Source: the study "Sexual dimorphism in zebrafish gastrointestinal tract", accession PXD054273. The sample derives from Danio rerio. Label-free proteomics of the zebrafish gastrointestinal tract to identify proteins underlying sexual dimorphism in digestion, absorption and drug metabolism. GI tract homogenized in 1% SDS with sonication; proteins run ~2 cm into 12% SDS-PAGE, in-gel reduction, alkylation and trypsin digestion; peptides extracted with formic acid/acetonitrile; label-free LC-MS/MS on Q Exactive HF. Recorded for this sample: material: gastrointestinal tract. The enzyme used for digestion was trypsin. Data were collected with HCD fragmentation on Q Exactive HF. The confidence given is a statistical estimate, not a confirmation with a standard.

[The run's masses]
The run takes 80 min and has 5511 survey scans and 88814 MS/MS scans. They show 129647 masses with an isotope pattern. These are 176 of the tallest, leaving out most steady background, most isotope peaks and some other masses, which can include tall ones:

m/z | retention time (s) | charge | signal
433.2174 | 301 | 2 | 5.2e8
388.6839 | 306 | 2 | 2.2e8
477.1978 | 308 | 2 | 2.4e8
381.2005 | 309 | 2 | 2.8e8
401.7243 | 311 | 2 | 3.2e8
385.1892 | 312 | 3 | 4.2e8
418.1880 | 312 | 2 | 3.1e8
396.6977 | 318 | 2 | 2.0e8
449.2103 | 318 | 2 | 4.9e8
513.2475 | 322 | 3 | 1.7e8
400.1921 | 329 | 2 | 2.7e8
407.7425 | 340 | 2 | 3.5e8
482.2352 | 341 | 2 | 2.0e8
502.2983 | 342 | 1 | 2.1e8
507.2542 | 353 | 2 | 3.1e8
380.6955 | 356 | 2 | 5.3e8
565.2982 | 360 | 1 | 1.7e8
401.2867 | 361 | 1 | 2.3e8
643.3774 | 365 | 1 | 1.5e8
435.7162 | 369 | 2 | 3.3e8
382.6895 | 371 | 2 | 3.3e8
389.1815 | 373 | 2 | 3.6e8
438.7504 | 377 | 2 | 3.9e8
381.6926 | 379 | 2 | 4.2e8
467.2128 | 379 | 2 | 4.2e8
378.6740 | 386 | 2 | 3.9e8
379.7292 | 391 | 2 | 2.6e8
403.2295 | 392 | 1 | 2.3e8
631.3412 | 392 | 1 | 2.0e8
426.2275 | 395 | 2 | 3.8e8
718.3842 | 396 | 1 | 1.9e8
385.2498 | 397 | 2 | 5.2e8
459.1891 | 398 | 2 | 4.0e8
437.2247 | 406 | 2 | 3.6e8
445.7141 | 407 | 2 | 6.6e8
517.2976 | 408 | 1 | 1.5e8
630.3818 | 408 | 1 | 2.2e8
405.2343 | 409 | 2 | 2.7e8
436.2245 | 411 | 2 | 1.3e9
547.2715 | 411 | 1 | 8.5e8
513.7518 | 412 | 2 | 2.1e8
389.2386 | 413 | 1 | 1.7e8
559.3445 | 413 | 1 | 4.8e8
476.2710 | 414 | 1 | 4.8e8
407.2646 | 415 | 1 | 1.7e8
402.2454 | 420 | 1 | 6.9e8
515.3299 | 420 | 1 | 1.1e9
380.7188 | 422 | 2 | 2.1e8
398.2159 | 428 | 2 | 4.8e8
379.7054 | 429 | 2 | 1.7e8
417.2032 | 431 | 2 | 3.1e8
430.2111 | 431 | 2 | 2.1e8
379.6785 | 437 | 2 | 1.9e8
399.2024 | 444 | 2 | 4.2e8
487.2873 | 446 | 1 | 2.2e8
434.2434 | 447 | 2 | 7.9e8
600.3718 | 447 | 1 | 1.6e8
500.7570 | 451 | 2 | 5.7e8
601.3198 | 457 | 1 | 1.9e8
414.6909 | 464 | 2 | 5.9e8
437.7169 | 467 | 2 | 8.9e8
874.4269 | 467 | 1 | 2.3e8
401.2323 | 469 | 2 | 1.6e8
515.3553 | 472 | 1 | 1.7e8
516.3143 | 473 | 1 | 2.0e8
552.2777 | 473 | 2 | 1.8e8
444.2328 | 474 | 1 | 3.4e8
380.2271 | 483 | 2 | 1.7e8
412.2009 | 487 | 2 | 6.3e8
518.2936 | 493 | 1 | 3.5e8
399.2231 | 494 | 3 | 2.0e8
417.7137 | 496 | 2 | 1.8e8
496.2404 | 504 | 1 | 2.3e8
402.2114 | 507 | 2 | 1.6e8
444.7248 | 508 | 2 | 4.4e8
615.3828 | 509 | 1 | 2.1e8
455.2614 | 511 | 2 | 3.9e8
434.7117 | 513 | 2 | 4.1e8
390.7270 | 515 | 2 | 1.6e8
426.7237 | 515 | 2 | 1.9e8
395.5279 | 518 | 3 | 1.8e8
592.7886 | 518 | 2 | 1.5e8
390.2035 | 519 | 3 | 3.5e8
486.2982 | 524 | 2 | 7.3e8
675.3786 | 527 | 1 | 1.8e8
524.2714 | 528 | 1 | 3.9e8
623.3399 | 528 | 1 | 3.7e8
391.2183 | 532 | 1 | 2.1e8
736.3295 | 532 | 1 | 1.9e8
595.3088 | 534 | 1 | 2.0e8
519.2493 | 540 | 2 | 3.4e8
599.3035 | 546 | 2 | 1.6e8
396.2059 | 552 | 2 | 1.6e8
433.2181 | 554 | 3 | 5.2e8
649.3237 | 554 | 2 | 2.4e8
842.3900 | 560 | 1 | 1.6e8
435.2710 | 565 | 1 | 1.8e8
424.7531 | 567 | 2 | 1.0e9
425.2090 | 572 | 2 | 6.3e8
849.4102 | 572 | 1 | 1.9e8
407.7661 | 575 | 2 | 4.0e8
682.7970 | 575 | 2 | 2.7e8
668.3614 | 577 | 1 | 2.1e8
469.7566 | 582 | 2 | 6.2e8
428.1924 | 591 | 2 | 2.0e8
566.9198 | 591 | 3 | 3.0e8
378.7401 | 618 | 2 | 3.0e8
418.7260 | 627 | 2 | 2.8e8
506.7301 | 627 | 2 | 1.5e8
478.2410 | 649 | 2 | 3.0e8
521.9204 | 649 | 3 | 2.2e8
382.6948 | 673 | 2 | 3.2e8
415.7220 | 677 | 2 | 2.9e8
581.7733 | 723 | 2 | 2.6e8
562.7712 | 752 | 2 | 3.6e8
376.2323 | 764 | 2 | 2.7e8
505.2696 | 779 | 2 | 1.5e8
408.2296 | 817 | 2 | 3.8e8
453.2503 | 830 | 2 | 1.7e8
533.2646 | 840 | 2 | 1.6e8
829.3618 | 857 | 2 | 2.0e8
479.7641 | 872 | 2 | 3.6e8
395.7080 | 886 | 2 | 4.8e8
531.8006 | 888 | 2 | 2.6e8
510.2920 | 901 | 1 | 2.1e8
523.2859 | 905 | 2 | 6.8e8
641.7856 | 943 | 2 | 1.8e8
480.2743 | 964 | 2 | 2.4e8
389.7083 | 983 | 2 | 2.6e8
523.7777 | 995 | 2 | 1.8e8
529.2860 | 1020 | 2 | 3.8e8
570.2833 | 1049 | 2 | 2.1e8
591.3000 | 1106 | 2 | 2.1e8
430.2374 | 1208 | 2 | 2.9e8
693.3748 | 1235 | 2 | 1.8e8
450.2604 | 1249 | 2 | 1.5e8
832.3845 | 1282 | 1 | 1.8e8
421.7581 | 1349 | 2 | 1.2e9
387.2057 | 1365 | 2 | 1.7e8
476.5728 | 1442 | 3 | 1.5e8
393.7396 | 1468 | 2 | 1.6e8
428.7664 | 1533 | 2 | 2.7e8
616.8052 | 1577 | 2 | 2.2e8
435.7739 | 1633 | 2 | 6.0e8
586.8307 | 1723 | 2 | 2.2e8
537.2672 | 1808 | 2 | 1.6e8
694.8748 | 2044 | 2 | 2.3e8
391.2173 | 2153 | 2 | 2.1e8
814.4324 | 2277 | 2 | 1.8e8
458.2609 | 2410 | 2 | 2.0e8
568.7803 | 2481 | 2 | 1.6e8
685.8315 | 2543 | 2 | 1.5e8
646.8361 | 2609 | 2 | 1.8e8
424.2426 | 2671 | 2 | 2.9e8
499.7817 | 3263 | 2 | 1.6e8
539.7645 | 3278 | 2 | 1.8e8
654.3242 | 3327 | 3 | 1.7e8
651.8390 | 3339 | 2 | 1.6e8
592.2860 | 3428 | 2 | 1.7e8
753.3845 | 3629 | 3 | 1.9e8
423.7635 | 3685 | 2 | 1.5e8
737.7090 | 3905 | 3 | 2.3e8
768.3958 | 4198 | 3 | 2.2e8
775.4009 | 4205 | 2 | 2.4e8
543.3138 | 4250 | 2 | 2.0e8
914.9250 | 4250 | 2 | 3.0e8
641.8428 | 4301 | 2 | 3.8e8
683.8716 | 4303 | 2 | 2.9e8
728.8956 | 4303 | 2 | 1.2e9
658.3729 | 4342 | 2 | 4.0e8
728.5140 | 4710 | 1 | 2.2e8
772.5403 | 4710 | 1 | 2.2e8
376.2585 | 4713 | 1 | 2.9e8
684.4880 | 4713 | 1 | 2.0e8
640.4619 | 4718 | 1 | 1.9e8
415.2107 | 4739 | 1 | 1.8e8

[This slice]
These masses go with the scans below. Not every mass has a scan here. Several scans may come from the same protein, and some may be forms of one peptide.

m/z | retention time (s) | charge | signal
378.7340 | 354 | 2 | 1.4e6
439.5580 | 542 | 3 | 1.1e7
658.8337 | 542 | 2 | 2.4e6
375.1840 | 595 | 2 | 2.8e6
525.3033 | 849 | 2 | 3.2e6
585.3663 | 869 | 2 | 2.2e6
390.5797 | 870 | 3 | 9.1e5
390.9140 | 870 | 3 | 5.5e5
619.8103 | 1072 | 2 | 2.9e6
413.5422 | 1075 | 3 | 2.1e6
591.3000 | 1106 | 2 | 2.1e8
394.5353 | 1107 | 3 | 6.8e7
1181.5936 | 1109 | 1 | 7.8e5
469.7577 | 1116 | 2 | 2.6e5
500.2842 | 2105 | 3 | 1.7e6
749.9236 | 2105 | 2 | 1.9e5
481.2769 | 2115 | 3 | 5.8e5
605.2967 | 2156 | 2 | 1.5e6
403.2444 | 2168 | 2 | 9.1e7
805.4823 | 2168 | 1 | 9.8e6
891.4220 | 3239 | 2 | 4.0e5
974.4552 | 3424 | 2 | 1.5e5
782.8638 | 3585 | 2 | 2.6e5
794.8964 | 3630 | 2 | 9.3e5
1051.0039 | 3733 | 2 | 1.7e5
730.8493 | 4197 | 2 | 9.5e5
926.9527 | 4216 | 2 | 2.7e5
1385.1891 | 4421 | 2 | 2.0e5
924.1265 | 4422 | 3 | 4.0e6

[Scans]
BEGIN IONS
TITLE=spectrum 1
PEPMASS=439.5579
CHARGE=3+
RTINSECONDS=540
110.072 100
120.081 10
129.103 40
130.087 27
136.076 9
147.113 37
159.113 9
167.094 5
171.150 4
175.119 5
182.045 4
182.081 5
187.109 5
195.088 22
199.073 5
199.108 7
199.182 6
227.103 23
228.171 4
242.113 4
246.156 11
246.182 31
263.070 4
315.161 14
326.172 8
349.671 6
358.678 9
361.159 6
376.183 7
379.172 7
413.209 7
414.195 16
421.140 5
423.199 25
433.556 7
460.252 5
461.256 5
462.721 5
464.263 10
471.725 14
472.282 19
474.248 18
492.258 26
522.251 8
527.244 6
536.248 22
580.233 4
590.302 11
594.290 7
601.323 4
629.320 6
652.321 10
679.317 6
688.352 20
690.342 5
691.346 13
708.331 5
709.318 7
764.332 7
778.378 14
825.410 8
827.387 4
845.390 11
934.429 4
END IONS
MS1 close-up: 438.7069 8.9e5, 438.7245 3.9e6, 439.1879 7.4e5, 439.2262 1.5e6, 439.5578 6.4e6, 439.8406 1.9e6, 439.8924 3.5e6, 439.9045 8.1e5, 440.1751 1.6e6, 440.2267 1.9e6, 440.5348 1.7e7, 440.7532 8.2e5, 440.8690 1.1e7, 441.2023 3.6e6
Best match: HGPSIHSEPEVK [secure, 99%]
From: Carboxypeptidase A1 (cpa1, Q4VBJ2)
Peak annotations: H immonium at 110.072 | y1-H2O at 129.103 | y1-NH3 at 130.087 | y1 at 147.113 | a2 at 167.094 | b2 at 195.088 | int EP-CO at 199.108 | int EP at 227.103 | y2-H2O at 228.171 | int GPS at 242.113 | y2 at 246.182 | b6^2+ at 315.161 | int PEV at 326.172 | b7-H2O^2+ at 349.671 | b7^2+ at 358.678 | b4-H2O at 361.159 | b4 at 379.172 | y7^2+ at 413.209 | b8-H2O^2+ at 414.195 | b8^2+ at 423.199 | prec-H2O^3+ at 433.556 | b9-H2O^2+ at 462.721 | a5 at 464.263 | b9^2+ at 471.725 | y4 at 472.282 | b5-H2O at 474.248 | b5 at 492.258 | b10-H2O^2+ at 527.244 | b10^2+ at 536.248 | y11^2+ at 590.302 | y5 at 601.323 | b6 at 629.320 | y6 at 688.352 | y7 at 825.410 | b8-H2O at 827.387 | b8 at 845.390

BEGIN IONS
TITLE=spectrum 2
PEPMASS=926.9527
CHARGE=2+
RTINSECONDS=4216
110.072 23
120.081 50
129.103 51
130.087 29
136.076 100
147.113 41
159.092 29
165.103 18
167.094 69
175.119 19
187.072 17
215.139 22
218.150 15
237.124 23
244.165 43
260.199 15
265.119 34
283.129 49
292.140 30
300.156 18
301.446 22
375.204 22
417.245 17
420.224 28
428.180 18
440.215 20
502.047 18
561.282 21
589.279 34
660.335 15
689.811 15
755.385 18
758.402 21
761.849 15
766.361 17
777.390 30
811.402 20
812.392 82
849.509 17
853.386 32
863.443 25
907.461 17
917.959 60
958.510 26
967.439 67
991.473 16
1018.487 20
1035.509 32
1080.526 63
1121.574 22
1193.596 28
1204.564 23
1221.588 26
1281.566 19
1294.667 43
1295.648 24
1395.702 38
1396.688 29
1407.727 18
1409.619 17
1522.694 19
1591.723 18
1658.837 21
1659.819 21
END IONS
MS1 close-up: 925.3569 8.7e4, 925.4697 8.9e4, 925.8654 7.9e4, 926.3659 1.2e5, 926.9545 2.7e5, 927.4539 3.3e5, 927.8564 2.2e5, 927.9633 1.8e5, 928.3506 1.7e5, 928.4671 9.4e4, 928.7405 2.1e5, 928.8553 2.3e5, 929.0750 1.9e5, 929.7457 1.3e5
Best match: KATSELQSLYNTAYTY [favoured, 80%]
From: Carboxypeptidase A1 (cpa1, Q4VBJ2), if the peptide is right
Peak annotations: Y immonium at 136.076 | y2-H2O at 265.119 | y2 at 283.129 | y3-H2O at 428.180 | b12-NH3^2+ at 660.335 | b7 at 758.402 | b14-NH3^2+ at 777.390 | prec-H2O^2+ at 917.959 | b9 at 958.510 | b10 at 1121.574 | b13 at 1407.727

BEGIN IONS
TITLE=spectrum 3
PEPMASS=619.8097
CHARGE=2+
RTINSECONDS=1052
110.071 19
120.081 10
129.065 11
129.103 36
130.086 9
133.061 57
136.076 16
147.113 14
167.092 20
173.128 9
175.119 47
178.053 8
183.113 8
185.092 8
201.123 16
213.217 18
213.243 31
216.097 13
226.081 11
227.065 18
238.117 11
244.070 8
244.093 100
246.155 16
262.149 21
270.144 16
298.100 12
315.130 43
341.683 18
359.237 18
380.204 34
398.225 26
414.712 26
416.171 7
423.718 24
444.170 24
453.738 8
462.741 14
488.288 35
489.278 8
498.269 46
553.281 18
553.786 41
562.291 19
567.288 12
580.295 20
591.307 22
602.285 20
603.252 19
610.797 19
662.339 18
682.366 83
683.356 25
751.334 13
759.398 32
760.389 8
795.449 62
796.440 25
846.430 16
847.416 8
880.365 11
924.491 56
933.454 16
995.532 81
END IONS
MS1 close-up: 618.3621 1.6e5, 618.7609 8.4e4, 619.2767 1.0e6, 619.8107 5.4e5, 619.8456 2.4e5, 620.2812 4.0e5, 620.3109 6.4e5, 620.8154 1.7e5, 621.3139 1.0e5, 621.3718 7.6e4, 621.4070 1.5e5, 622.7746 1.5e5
Best match: DQAELH[+57.0215]ELAR [probable, 90%]
From: Carboxypeptidase A1 (cpa1, Q4VBJ2)
Peak annotations: H immonium at 110.071 | y1 at 175.119 | a2 at 216.097 | b2-H2O at 226.081 | b2-NH3 at 227.065 | b2 at 244.093 | y2 at 246.155 | b3-NH3 at 298.100 | b3 at 315.130 | y5^2+ at 341.683 | y3 at 359.237 | y6^2+ at 398.225 | b4 at 444.170 | y7-H2O^2+ at 453.738 | y7^2+ at 462.741 | y4 at 488.288 | y8^2+ at 498.269 | y9-H2O^2+ at 553.281 | y9-NH3^2+ at 553.786 | y9^2+ at 562.291 | prec-H2O^2+ at 610.797 | y5 at 682.366 | b6 at 751.334 | y6 at 795.449 | b7 at 880.365 | y7 at 924.491 | y8 at 995.532

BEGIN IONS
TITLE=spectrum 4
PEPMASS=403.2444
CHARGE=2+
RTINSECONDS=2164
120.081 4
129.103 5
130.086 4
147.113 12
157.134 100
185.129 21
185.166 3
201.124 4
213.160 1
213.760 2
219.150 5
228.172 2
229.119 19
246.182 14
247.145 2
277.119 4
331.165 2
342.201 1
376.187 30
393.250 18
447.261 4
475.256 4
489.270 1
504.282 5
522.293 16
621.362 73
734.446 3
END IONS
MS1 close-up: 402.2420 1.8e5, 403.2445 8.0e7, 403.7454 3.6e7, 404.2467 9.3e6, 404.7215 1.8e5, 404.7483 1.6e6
Best match: AIVEFVK [secure, 99%]
From: Carboxypeptidase A1 (cpa1, Q4VBJ2)
Peak annotations: F immonium at 120.081 | y1-H2O at 129.103 | y1-NH3 at 130.086 | y1 at 147.113 | a2 at 157.134 | b2 at 185.129 | int IV-CO at 185.166 | int VE-CO at 201.124 | int IV at 213.160 | int FV-CO at 219.150 | y2-H2O at 228.172 | int VE at 229.119 | y2 at 246.182 | int FV at 247.145 | int EF at 277.119 | int IVE at 342.201 | int VEF at 376.187 | y3 at 393.250 | int VEFV at 475.256 | int IVEF at 489.270 | y4-H2O at 504.282 | y4 at 522.293 | y5 at 621.362 | y6 at 734.446

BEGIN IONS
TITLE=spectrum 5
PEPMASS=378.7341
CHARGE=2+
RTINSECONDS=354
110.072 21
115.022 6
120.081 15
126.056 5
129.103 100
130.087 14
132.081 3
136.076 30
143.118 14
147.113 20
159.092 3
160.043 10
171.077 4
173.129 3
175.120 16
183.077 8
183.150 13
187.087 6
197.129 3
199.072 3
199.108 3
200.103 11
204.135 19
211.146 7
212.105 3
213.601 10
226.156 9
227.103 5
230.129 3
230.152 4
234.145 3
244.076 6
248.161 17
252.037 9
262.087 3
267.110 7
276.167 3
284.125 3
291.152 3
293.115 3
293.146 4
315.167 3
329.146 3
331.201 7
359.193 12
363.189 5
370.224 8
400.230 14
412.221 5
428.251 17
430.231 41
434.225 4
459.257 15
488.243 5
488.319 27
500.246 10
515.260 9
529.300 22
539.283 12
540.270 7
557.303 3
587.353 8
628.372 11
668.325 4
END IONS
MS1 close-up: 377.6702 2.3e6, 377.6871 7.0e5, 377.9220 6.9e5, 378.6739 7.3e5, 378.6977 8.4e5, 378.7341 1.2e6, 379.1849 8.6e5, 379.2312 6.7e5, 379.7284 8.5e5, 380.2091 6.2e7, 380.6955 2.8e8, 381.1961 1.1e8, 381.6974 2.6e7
Best match: KVVPEGK [secure, 99%]
From: Complement factor H (cfh, E2FHP4)
Peak annotations: y1-H2O at 129.103 | y1-NH3 at 130.087 | y1 at 147.113 | y2 at 204.135 | b2-NH3 at 211.146 | int PEG at 284.125 | y3-H2O at 315.167 | prec-NH3^2+ at 370.224 | y4-H2O at 412.221 | y4 at 430.231 | y5 at 529.300 | y6 at 628.372

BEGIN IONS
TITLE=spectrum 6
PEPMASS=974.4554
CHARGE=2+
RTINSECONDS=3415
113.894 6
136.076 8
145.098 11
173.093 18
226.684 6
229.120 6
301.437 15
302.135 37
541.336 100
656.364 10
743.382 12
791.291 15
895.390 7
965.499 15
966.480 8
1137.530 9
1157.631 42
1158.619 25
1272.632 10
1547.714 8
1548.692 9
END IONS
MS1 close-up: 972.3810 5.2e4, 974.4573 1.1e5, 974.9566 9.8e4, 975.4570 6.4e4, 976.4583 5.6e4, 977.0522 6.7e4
Best match: TAEVDC[+57.0215]DPGFISDPPSIK [probable, 90%]
From: Complement factor H (cfh, E2FHP4)
Peak annotations: a2 at 145.098 | b2 at 173.093 | int EV at 229.120 | b3 at 302.135 | y5 at 541.336 | y6 at 656.364 | b7 at 791.291 | y11 at 1157.631 | y14 at 1547.714

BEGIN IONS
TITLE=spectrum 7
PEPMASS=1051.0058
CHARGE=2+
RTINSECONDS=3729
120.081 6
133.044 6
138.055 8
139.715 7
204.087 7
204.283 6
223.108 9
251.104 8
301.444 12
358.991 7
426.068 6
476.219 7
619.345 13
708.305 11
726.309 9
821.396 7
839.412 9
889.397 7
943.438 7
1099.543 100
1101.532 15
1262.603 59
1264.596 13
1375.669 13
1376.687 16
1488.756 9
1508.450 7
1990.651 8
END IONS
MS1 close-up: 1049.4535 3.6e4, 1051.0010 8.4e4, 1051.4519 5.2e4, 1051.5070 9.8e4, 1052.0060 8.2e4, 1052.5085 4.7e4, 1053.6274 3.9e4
Best match: SYSQM[+15.9949]LLYPYGYTQTAAK [probable, 90%]
From: Carboxypeptidase A1 (cpa1, Q4VBJ2)
Peak annotations: a2 at 223.108 | b2 at 251.104 | int SQM[+15.9949]L at 476.219 | y6 at 619.345 | b6-H2O at 708.305 | b6 at 726.309 | b7-H2O at 821.396 | b7 at 839.412 | y10 at 1099.543 | y11 at 1262.603 | y12 at 1375.669 | y13 at 1488.756

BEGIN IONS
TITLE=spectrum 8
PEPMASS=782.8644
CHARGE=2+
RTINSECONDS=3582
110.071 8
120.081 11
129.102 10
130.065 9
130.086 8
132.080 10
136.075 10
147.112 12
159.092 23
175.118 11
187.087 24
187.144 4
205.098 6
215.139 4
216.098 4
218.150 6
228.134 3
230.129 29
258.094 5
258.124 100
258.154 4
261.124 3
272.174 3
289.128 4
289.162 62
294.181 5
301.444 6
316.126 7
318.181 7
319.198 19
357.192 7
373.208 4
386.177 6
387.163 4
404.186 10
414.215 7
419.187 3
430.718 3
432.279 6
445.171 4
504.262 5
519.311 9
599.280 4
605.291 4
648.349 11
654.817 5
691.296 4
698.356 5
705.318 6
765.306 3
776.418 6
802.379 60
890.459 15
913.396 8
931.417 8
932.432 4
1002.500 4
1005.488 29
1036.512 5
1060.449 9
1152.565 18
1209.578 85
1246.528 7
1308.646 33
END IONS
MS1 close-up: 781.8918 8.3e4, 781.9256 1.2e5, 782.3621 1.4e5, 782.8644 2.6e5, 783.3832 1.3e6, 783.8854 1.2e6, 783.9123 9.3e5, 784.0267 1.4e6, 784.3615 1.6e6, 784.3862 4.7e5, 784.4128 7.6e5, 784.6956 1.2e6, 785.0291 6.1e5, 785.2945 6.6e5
Best match: FGIWEEPPTC[+57.0215]EAK at M+1 [secure, 99%]
From: Complement factor H (cfh, E2FHP4)
Peak annotations: F immonium at 120.081 | y1-H2O at 129.102 | y1-NH3 at 130.086 | y1 at 147.112 | W immonium at 159.092 | b2-H2O at 187.087 | b2 at 205.098 | y2 at 218.150 | b3 at 318.181 | int GIW at 357.192 | int WEE at 445.171 | b4 at 504.262 | y6 at 705.318 | y7 at 802.379 | y8-H2O at 913.396 | y8 at 931.417 | y9 at 1060.449 | y10 at 1246.528

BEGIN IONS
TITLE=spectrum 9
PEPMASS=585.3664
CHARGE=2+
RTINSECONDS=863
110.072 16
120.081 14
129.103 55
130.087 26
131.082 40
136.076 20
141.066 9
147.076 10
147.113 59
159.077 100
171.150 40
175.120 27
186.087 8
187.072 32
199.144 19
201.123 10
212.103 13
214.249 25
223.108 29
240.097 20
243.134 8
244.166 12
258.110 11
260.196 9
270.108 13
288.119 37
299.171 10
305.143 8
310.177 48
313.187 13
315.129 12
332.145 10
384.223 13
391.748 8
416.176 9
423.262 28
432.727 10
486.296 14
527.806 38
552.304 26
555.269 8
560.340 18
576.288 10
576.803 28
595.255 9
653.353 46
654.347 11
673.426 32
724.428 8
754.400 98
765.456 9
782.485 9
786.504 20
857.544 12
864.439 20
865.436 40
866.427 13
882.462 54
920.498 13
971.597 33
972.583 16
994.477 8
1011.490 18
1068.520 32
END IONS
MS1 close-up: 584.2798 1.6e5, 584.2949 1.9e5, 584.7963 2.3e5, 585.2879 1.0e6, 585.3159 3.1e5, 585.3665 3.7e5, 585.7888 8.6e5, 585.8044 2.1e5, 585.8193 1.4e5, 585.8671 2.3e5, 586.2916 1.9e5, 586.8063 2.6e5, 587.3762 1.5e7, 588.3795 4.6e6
Best match: VVNALITSKPK [secure, 99%]
From: Complement factor H (cfh, E2FHP4)
Peak annotations: y1-H2O at 129.103 | y1-NH3 at 130.087 | y1 at 147.113 | a2 at 171.150 | b2 at 199.144 | y2 at 244.166 | int NAL at 299.171 | b3 at 313.187 | b4 at 384.223 | y9^2+ at 486.296 | y5 at 560.340 | y6 at 673.426 | y7 at 786.504 | y8 at 857.544 | y9 at 971.597

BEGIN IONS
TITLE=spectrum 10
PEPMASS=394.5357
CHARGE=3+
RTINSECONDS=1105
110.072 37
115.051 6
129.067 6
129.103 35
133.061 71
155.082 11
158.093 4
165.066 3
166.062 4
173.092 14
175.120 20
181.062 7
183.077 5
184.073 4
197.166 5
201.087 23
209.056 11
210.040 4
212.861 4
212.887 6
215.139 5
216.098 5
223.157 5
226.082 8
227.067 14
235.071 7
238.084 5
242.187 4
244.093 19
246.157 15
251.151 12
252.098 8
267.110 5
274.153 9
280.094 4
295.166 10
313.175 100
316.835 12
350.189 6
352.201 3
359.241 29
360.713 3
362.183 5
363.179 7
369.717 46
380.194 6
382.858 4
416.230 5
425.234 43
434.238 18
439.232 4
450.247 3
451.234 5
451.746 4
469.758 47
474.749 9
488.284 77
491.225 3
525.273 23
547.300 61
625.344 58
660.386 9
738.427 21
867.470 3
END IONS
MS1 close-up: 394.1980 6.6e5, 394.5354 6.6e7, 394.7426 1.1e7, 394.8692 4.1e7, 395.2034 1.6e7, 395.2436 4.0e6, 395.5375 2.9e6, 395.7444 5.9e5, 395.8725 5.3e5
Against scan 3, the neutral mass is about 57.02 Da lighter. Recurring here: scan 3's b2, y1, y2, y3 and y4. Shifted by that mass, divided by the ion's charge: that scan's y5 to 625.344, y5^2+ to 313.175, y6 to 738.427, y6^2+ to 369.717, y7 to 867.470.
Best match: DQAELHELAR [secure, 99%]
From: Carboxypeptidase A1 (cpa1, Q4VBJ2)
Peak annotations: H immonium at 110.072 | y1-NH3 at 158.093 | int AE-CO at 173.092 | y1 at 175.120 | int AE-H2O at 183.077 | int AE at 201.087 | a2 at 216.098 | int LH-CO at 223.157 | b2-H2O at 226.082 | b2-NH3 at 227.067 | b2 at 244.093 | y2 at 246.157 | int LH at 251.151 | int HE at 267.110 | y5^2+ at 313.175 | y3 at 359.241 | y6-H2O^2+ at 360.713 | int ELH-H2O at 362.183 | y6^2+ at 369.717 | int ELH at 380.194 | y7-H2O^2+ at 425.234 | y7^2+ at 434.238 | int AELH at 451.234 | y8^2+ at 469.758 | y4 at 488.284 | y9-NH3^2+ at 525.273 | y5 at 625.344 | y6 at 738.427 | y7 at 867.470

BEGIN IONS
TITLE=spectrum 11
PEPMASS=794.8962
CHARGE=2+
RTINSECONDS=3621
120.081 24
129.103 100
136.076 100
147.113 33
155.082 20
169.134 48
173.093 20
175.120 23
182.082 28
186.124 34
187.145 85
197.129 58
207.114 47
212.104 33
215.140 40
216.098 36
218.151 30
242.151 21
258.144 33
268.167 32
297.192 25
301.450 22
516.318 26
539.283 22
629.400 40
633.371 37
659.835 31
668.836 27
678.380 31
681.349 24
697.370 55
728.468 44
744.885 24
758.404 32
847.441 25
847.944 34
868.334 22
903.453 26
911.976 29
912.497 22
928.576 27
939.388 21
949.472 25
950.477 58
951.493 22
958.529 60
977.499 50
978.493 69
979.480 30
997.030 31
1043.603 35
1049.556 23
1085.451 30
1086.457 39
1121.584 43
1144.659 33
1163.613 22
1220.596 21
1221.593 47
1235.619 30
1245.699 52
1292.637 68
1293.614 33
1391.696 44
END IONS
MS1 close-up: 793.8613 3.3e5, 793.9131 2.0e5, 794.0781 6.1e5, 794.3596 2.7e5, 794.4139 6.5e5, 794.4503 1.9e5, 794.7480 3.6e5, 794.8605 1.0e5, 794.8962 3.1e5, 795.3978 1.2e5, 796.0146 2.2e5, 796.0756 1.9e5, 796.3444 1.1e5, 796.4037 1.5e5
Best match: KATSELQSLYNTAY [probable, 85%]
From: Carboxypeptidase A1 (cpa1, Q4VBJ2)
Peak annotations: Y immonium at 136.076 | y1 at 182.082 | b12-H2O^2+ at 659.835 | b12^2+ at 668.836 | b7 at 758.404 | b9 at 958.529 | b10 at 1121.584 | b11 at 1235.619

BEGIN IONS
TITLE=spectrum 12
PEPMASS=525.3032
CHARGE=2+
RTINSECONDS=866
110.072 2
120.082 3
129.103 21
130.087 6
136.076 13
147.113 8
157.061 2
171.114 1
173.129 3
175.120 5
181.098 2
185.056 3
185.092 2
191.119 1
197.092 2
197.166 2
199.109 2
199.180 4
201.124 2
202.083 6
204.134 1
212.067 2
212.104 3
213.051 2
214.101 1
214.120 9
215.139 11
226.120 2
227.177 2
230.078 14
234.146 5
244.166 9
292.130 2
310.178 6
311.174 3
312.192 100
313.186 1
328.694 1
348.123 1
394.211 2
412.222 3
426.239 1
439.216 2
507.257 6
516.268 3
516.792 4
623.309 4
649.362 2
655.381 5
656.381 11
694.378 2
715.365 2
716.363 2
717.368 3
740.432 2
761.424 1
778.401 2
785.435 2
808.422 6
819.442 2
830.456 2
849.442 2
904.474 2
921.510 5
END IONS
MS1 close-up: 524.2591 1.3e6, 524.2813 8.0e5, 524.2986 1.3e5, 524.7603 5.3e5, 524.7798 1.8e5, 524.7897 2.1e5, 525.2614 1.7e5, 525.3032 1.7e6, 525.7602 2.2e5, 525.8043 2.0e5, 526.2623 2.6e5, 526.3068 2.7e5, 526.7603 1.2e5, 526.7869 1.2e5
Best match: KLNAAIEYK [probable, 90%]
From: Complement factor H (cfh, E2FHP4)
Peak annotations: y1-H2O at 129.103 | y1-NH3 at 130.087 | Y immonium at 136.076 | y1 at 147.113 | y2 at 310.178 | y3 at 439.216 | prec-NH3^2+ at 516.792 | y6 at 694.378 | b7 at 740.432 | y7 at 808.422 | y8-NH3 at 904.474 | y8 at 921.510

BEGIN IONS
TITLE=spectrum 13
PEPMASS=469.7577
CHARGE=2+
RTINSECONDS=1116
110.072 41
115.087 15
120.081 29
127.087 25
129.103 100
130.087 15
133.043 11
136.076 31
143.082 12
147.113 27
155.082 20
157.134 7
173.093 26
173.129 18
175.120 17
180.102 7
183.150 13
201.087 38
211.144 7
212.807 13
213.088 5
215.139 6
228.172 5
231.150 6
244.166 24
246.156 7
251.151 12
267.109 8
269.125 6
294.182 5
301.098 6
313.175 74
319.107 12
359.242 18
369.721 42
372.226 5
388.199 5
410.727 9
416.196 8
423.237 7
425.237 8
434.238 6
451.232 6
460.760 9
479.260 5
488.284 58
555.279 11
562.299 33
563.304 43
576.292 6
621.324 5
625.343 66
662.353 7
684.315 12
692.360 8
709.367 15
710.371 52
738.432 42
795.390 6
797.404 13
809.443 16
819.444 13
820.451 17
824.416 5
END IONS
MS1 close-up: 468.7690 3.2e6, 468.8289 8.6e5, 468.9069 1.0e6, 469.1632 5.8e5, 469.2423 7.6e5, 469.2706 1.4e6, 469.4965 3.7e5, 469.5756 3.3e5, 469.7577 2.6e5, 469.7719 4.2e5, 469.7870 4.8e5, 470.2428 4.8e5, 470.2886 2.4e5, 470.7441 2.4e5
Relative to scan 10, this peptide measures about 243.08 Da lighter. Recurring here: scan 10's y2, y3, y4, y5, y5^2+, y6, y6^2+ and y7^2+.
Best match: AELHELAR [secure, 99%]
From: Carboxypeptidase A1 (cpa1, Q4VBJ2)
Peak annotations: H immonium at 110.072 | a2 at 173.093 | y1 at 175.120 | b2 at 201.087 | y2 at 246.156 | y5^2+ at 313.175 | y3 at 359.242 | y6^2+ at 369.721 | a4 at 423.237 | y7-H2O^2+ at 425.237 | y7^2+ at 434.238 | b4 at 451.232 | y4 at 488.284 | y5 at 625.343 | y6 at 738.432

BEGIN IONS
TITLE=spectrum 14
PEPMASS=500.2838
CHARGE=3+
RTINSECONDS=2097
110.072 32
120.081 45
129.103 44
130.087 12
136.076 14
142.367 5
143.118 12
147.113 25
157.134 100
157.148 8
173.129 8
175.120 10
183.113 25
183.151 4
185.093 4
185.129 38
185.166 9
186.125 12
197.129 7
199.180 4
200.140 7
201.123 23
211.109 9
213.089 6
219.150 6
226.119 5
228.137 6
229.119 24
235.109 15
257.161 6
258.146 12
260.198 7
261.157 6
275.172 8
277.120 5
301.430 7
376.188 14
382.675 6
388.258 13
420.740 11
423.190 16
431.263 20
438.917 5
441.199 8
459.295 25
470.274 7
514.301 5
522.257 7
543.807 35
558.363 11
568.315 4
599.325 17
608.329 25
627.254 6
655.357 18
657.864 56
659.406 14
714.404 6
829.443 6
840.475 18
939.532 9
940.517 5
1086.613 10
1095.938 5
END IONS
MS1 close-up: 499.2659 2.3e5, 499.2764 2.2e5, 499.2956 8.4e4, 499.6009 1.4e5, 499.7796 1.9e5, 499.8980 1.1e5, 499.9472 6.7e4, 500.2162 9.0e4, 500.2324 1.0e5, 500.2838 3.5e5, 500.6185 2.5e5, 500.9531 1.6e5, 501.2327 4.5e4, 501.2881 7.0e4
Relative to scan 4, the neutral mass is about 693.36 Da heavier. Shared peaks include scan 4's b2 and y1. Moved by the same mass: scan 4's y2 to 939.532 (y8 here), y3 to 1086.613 (y9 here).
Best match: AIVEFVK[+57.0215]SHGNLK [probable, 90%]
From: Carboxypeptidase A1 (cpa1, Q4VBJ2)
Peak annotations: H immonium at 110.072 | F immonium at 120.081 | y1-H2O at 129.103 | y1-NH3 at 130.087 | y1 at 147.113 | a2 at 157.134 | b2 at 185.129 | int NL-CO at 200.140 | int VE-CO at 201.123 | int VE-H2O at 211.109 | int NL at 228.137 | int VE at 229.119 | y2 at 260.198 | int EF at 277.120 | int VEF at 376.188 | y7^2+ at 420.740 | y4 at 431.263 | y8^2+ at 470.274 | y9^2+ at 543.807 | y10-H2O^2+ at 599.325 | y10^2+ at 608.329 | y6 at 655.357 | y11^2+ at 657.864 | y12^2+ at 714.404 | y7 at 840.475 | y8 at 939.532 | y9 at 1086.613

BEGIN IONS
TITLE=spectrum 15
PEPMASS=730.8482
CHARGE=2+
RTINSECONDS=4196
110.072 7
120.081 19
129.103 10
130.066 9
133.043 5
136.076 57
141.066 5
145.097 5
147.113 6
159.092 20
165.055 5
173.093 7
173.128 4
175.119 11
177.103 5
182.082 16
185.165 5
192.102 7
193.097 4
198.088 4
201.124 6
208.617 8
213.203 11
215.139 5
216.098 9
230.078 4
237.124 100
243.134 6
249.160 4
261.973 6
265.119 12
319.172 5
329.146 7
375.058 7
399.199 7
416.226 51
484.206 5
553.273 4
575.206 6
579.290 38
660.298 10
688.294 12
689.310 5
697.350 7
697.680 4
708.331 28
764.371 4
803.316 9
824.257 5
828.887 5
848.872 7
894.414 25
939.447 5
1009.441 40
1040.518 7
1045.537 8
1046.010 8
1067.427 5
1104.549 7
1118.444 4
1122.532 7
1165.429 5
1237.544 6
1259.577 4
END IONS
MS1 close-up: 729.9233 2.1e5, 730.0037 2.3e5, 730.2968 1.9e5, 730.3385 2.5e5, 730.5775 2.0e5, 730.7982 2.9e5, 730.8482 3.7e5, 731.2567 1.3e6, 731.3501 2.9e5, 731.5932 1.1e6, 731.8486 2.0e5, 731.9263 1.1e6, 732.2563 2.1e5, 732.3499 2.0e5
Best match: ATSELQSLYNTAY [outside chance, 25%]
From: Carboxypeptidase A1 (cpa1, Q4VBJ2), if the peptide is right
Peak annotations: Y immonium at 136.076 | a2 at 145.097 | b2 at 173.093 | y1 at 182.082

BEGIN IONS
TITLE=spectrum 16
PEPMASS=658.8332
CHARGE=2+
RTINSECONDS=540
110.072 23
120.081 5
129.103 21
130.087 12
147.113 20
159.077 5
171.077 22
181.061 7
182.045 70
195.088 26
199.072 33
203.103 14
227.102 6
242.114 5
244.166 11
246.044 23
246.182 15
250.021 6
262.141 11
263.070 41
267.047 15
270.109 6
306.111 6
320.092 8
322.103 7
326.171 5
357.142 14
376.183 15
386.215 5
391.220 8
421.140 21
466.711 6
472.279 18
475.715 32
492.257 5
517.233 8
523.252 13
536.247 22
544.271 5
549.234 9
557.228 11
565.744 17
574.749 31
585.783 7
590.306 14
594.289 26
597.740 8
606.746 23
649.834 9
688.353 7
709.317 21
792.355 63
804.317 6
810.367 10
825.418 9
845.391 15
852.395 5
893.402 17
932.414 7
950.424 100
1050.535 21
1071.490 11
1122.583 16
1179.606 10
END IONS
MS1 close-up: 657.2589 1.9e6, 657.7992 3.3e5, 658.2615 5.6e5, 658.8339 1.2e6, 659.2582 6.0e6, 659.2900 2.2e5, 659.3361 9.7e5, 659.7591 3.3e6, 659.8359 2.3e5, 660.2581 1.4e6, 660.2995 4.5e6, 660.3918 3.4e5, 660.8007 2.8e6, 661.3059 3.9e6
The same neutral mass as scan 1, in a different charge state and at about the same time. Shared peaks include scan 1's b8, b10^2+, y1, y2, y4, y6, y7 and y11^2+.
Best match: HGPSIHSEPEVK [secure, 99%]
From: Carboxypeptidase A1 (cpa1, Q4VBJ2)
Peak annotations: H immonium at 110.072 | y1-H2O at 129.103 | y1-NH3 at 130.087 | y1 at 147.113 | b2 at 195.088 | int GPS at 242.114 | y2 at 246.182 | int PEV at 326.171 | y4 at 472.279 | b5 at 492.257 | b10^2+ at 536.247 | b11^2+ at 585.783 | y11^2+ at 590.306 | prec-H2O^2+ at 649.834 | y6 at 688.353 | y7 at 825.418 | b8 at 845.391 | b10 at 1071.490 | y10 at 1122.583 | y11 at 1179.606

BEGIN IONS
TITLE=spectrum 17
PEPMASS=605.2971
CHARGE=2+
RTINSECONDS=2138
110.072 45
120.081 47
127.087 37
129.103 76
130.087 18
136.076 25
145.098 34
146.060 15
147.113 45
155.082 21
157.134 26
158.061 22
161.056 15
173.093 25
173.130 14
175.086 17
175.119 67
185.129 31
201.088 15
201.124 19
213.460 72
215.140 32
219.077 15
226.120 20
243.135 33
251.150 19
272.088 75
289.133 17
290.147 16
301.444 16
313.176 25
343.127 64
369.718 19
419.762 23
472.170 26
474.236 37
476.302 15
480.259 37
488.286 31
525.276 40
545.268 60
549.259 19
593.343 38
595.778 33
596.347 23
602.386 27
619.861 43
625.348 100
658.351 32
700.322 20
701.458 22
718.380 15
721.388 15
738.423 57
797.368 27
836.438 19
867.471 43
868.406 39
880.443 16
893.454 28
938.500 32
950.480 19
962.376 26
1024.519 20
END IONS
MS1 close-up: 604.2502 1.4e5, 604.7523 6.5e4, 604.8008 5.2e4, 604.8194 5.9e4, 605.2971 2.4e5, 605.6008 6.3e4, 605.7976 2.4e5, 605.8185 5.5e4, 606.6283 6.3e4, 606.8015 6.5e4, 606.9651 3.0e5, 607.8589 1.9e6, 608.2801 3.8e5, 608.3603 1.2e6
Compared with scan 10, the neutral mass is about 27.99 Da heavier. Shared peaks include scan 10's y1, y4, y5, y5^2+, y6, y6^2+ and y7. Shifted by that mass: scan 10's b2 to 272.088.
Best match: [+27.9949]-DQAELHELAR [favoured, 80%]
From: Carboxypeptidase A1 (cpa1, Q4VBJ2), if the peptide is right
Peak annotations: H immonium at 110.072 | y1 at 175.119 | b2 at 272.088 | y5^2+ at 313.176 | b3 at 343.127 | y6^2+ at 369.718 | b4 at 472.170 | y4 at 488.286 | y9-NH3^2+ at 525.276 | y5 at 625.348 | y6-NH3 at 721.388 | y6 at 738.423 | y7 at 867.471 | y8 at 938.500

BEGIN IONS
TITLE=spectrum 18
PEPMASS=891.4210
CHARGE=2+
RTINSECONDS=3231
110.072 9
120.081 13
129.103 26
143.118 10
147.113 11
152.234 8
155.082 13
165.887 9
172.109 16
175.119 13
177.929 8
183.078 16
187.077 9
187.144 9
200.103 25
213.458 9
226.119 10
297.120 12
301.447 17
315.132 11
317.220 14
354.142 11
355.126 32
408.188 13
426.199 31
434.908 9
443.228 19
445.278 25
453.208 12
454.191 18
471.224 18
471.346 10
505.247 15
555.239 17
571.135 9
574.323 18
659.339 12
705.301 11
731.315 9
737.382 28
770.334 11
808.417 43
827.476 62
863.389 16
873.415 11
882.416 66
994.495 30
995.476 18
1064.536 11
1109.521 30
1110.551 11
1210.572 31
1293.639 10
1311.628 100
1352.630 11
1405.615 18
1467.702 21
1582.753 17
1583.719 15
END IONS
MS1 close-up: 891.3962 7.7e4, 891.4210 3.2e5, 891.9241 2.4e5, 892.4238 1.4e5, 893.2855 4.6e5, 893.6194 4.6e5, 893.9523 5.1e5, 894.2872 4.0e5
Best match: QADGVTTDWAYEQGIK [secure, 99%]
From: Carboxypeptidase A1 (cpa1, Q4VBJ2)
Peak annotations: y1-H2O at 129.103 | y1 at 147.113 | a2 at 172.109 | b2-NH3 at 183.078 | b2 at 200.103 | b3-H2O at 297.120 | b3 at 315.132 | y3 at 317.220 | b4-H2O at 354.142 | b4-NH3 at 355.126 | a5 at 443.228 | y4 at 445.278 | b5-H2O at 453.208 | b5-NH3 at 454.191 | b5 at 471.224 | b6-NH3 at 555.239 | y5 at 574.323 | y6 at 737.382 | b8-H2O at 770.334 | y7 at 808.417 | prec-H2O^2+ at 882.416 | y8 at 994.495 | y9 at 1109.521 | y10 at 1210.572 | y11 at 1311.628 | y13 at 1467.702 | y14 at 1582.753

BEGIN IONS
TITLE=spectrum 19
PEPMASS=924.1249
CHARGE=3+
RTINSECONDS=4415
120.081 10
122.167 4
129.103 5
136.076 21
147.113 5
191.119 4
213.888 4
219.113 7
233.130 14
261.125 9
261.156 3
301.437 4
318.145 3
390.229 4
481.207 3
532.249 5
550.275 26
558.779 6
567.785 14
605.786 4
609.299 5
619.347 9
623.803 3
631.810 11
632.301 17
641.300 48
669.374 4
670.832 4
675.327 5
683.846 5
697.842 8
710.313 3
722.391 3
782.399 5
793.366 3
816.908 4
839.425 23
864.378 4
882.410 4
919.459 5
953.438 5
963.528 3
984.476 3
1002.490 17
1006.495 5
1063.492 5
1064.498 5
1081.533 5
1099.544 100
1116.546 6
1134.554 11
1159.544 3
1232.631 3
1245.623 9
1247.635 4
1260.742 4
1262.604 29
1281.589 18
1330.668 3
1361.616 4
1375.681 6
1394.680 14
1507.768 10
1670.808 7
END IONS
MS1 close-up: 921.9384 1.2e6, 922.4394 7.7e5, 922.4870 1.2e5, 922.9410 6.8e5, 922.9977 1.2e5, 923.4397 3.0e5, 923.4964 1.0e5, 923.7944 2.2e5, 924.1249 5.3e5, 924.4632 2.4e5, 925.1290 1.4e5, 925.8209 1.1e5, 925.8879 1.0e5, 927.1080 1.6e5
Best match: AFLSIHSYSQM[+15.9949]LLYPYGYTQTAAK at M+1 [secure, 99%]
From: Carboxypeptidase A1 (cpa1, Q4VBJ2)
Peak annotations: F immonium at 120.081 | y1-H2O at 129.103 | Y immonium at 136.076 | y1 at 147.113 | a2 at 191.119 | b2 at 219.113 | int M[+15.9949]L-CO at 233.130 | int M[+15.9949]L at 261.125 | int PYG at 318.145 | y4 at 390.229 | int YPYG at 481.207 | y10^2+ at 550.275 | b10-H2O^2+ at 558.779 | b10^2+ at 567.785 | y6 at 619.347 | y11^2+ at 631.810 | b11-H2O^2+ at 632.301 | b11^2+ at 641.300 | b6 at 669.374 | b12^2+ at 697.842 | int PYGYTQ at 710.313 | y7 at 782.399 | y8 at 839.425 | b8 at 919.459 | y9-H2O at 984.476 | y9 at 1002.490 | b9 at 1006.495 | y10-H2O at 1081.533 | y10 at 1099.544 | b10-H2O at 1116.546 | b10 at 1134.554 | y11 at 1262.604 | b11 at 1281.589 | y12 at 1375.681 | b12 at 1394.680 | b13 at 1507.768 | b14 at 1670.808

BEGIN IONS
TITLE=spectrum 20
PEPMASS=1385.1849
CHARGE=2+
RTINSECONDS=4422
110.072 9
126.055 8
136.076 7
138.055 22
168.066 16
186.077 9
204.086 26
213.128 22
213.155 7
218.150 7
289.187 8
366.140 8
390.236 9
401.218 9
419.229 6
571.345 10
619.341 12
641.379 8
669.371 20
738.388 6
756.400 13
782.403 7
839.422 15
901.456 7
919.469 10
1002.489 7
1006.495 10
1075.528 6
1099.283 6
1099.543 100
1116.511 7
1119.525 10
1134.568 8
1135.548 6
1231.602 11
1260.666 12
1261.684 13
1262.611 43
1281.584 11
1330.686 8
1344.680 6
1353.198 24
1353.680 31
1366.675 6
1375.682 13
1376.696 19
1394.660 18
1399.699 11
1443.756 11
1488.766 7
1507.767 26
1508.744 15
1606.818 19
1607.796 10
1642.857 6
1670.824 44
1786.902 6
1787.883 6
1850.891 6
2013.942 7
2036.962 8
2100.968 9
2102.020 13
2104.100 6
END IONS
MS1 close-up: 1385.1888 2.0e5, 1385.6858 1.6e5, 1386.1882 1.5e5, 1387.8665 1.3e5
Compared with scan 7, the neutral mass is about 668.36 Da heavier. The peaks in common include scan 7's y6, y10, y11, y12 and y13. Shifted by that mass: scan 7's b2 to 919.469 (b8 here), b6 to 1394.660 (b12 here), b7 to 1507.767 (b13 here).
Best match: AFLSIHSYSQM[+15.9949]LLYPYGYTQTAAK [secure, 99%]
From: Carboxypeptidase A1 (cpa1, Q4VBJ2)
Peak annotations: H immonium at 110.072 | Y immonium at 136.076 | y2 at 218.150 | y3 at 289.187 | y4 at 390.236 | b4-H2O at 401.218 | b4 at 419.229 | y6 at 619.341 | a6 at 641.379 | b6 at 669.371 | b7-H2O at 738.388 | b7 at 756.400 | y7 at 782.403 | y8 at 839.422 | b8-H2O at 901.456 | b8 at 919.469 | y9 at 1002.489 | b9 at 1006.495 | y10 at 1099.543 | y19^2+ at 1119.525 | b10 at 1134.568 | y11 at 1262.611 | b11 at 1281.584 | b12-CH4SO at 1330.686 | a12 at 1366.675 | y12 at 1375.682 | prec-NH3^2+ at 1376.696 | b12 at 1394.660 | b13-CH4SO at 1443.756 | y13 at 1488.766 | b13 at 1507.767 | b14-CH4SO at 1606.818 | b14 at 1670.824 | y16-CH4SO at 1786.902 | y16 at 1850.891 | y17 at 2013.942 | y18 at 2100.968

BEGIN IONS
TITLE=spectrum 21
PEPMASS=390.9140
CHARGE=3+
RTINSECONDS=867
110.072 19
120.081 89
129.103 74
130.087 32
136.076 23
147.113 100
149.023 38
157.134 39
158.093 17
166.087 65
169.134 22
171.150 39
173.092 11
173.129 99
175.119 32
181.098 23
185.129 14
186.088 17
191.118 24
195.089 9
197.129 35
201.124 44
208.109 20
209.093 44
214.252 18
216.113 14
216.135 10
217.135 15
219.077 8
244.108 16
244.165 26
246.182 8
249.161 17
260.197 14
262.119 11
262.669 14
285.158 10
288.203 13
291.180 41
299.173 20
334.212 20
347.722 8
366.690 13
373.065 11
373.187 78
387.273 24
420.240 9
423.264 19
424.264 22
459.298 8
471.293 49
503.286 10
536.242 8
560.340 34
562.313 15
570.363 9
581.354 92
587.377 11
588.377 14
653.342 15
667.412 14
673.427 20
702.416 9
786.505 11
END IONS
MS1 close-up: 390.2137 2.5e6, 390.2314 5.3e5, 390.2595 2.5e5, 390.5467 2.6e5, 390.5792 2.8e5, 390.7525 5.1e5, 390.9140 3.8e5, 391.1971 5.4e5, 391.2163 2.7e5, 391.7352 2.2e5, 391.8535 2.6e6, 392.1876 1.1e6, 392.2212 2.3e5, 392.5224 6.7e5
Best match: VVNALITSKPK at M+1 [secure, 99%]
From: Complement factor H (cfh, E2FHP4)
Peak annotations: y1-H2O at 129.103 | y1-NH3 at 130.087 | y1 at 147.113 | a2 at 171.150 | y2 at 244.165 | y4 at 459.298 | y5 at 560.340 | y6 at 673.427 | y7 at 786.505

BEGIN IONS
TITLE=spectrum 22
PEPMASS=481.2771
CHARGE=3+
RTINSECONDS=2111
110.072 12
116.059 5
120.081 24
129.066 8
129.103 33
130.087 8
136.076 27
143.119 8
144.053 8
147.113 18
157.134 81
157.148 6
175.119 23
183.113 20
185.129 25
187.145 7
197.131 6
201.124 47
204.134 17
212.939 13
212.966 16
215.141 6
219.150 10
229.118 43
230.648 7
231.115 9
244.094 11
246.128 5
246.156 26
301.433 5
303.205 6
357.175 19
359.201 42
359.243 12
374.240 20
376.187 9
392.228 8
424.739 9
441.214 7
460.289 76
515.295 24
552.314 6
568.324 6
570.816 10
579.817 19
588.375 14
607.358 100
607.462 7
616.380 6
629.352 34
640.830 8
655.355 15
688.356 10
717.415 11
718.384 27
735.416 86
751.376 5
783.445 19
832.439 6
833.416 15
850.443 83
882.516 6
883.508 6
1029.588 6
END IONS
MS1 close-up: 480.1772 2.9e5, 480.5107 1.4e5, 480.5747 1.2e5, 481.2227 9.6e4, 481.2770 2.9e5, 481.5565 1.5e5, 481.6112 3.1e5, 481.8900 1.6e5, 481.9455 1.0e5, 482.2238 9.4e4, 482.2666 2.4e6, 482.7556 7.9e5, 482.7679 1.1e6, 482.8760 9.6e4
Against scan 14, the neutral mass is about 57.02 Da lighter. Recurring here: scan 14's b2, y1 and y6. Shifted by that mass, divided by the ion's charge: that scan's y4 to 374.240 (y3 here), y7 to 783.445, y7^2+ to 392.228, y8 to 882.516, y9 to 1029.588.
Best match: AIVEFVKSHGNLK [secure, 99%]
From: Carboxypeptidase A1 (cpa1, Q4VBJ2)
Peak annotations: H immonium at 110.072 | F immonium at 120.081 | y1-H2O at 129.103 | y1-NH3 at 130.087 | y1 at 147.113 | a2 at 157.134 | b2 at 185.129 | y3 at 374.240 | int VEF at 376.187 | y7^2+ at 392.228 | y9^2+ at 515.295 | y5 at 568.324 | y10-H2O^2+ at 570.816 | y10^2+ at 579.817 | y11^2+ at 629.352 | y6 at 655.355 | y7 at 783.445 | y8 at 882.516 | y9 at 1029.588

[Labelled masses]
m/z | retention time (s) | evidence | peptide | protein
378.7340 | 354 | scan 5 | KVVPEGK | cfh
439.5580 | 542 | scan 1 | HGPSIHSEPEVK | cpa1
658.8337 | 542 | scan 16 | HGPSIHSEPEVK | cpa1
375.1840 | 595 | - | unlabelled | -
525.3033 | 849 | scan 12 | KLNAAIEYK | cfh
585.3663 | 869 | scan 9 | VVNALITSKPK | cfh
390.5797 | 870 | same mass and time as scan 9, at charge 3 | VVNALITSKPK | cfh
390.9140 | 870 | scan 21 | VVNALITSKPK at M+1 | cfh
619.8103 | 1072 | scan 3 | DQAELH[+57.0215]ELAR | cpa1
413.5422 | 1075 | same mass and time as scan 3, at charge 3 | DQAELH[+57.0215]ELAR | cpa1
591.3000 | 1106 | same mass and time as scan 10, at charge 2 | DQAELHELAR | cpa1
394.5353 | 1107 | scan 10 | DQAELHELAR | cpa1
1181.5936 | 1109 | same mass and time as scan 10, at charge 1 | DQAELHELAR | cpa1
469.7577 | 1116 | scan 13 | AELHELAR | cpa1
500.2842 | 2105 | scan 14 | AIVEFVK[+57.0215]SHGNLK | cpa1
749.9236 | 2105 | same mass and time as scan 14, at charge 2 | AIVEFVK[+57.0215]SHGNLK | cpa1
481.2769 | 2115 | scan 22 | AIVEFVKSHGNLK | cpa1
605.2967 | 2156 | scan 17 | [+27.9949]-DQAELHELAR (uncertain) | cpa1, if the peptide is right
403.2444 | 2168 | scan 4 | AIVEFVK | cpa1
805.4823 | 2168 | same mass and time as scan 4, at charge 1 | AIVEFVK | cpa1
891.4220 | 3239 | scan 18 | QADGVTTDWAYEQGIK | cpa1
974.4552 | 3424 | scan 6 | TAEVDC[+57.0215]DPGFISDPPSIK | cfh
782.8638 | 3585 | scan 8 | FGIWEEPPTC[+57.0215]EAK at M+1 | cfh
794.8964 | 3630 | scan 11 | KATSELQSLYNTAY | cpa1
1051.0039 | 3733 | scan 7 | SYSQM[+15.9949]LLYPYGYTQTAAK | cpa1
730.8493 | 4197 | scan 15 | ATSELQSLYNTAY (only a guess) | cpa1, if the peptide is right
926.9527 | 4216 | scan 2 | KATSELQSLYNTAYTY (uncertain) | cpa1, if the peptide is right
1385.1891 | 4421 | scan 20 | AFLSIHSYSQM[+15.9949]LLYPYGYTQTAAK | cpa1
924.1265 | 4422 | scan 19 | AFLSIHSYSQM[+15.9949]LLYPYGYTQTAAK at M+1 | cpa1

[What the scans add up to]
- Scans 1, 3, 4, 7, 10, 11, 13, 14, 16, 18, 19, 20 and 22: 9 peptides of Carboxypeptidase A1 (cpa1, Q4VBJ2). These scans cover residues 275-347 and 358-373 of its 418 residues. Scans 2, 15 and 17 may belong here too.
- Scans 5, 6, 8, 9, 12 and 21: 5 peptides of Complement factor H (cfh, E2FHP4). These scans cover residues 271-277, 399-407, 570-587, 610-620 and 709-721 of its 901 residues.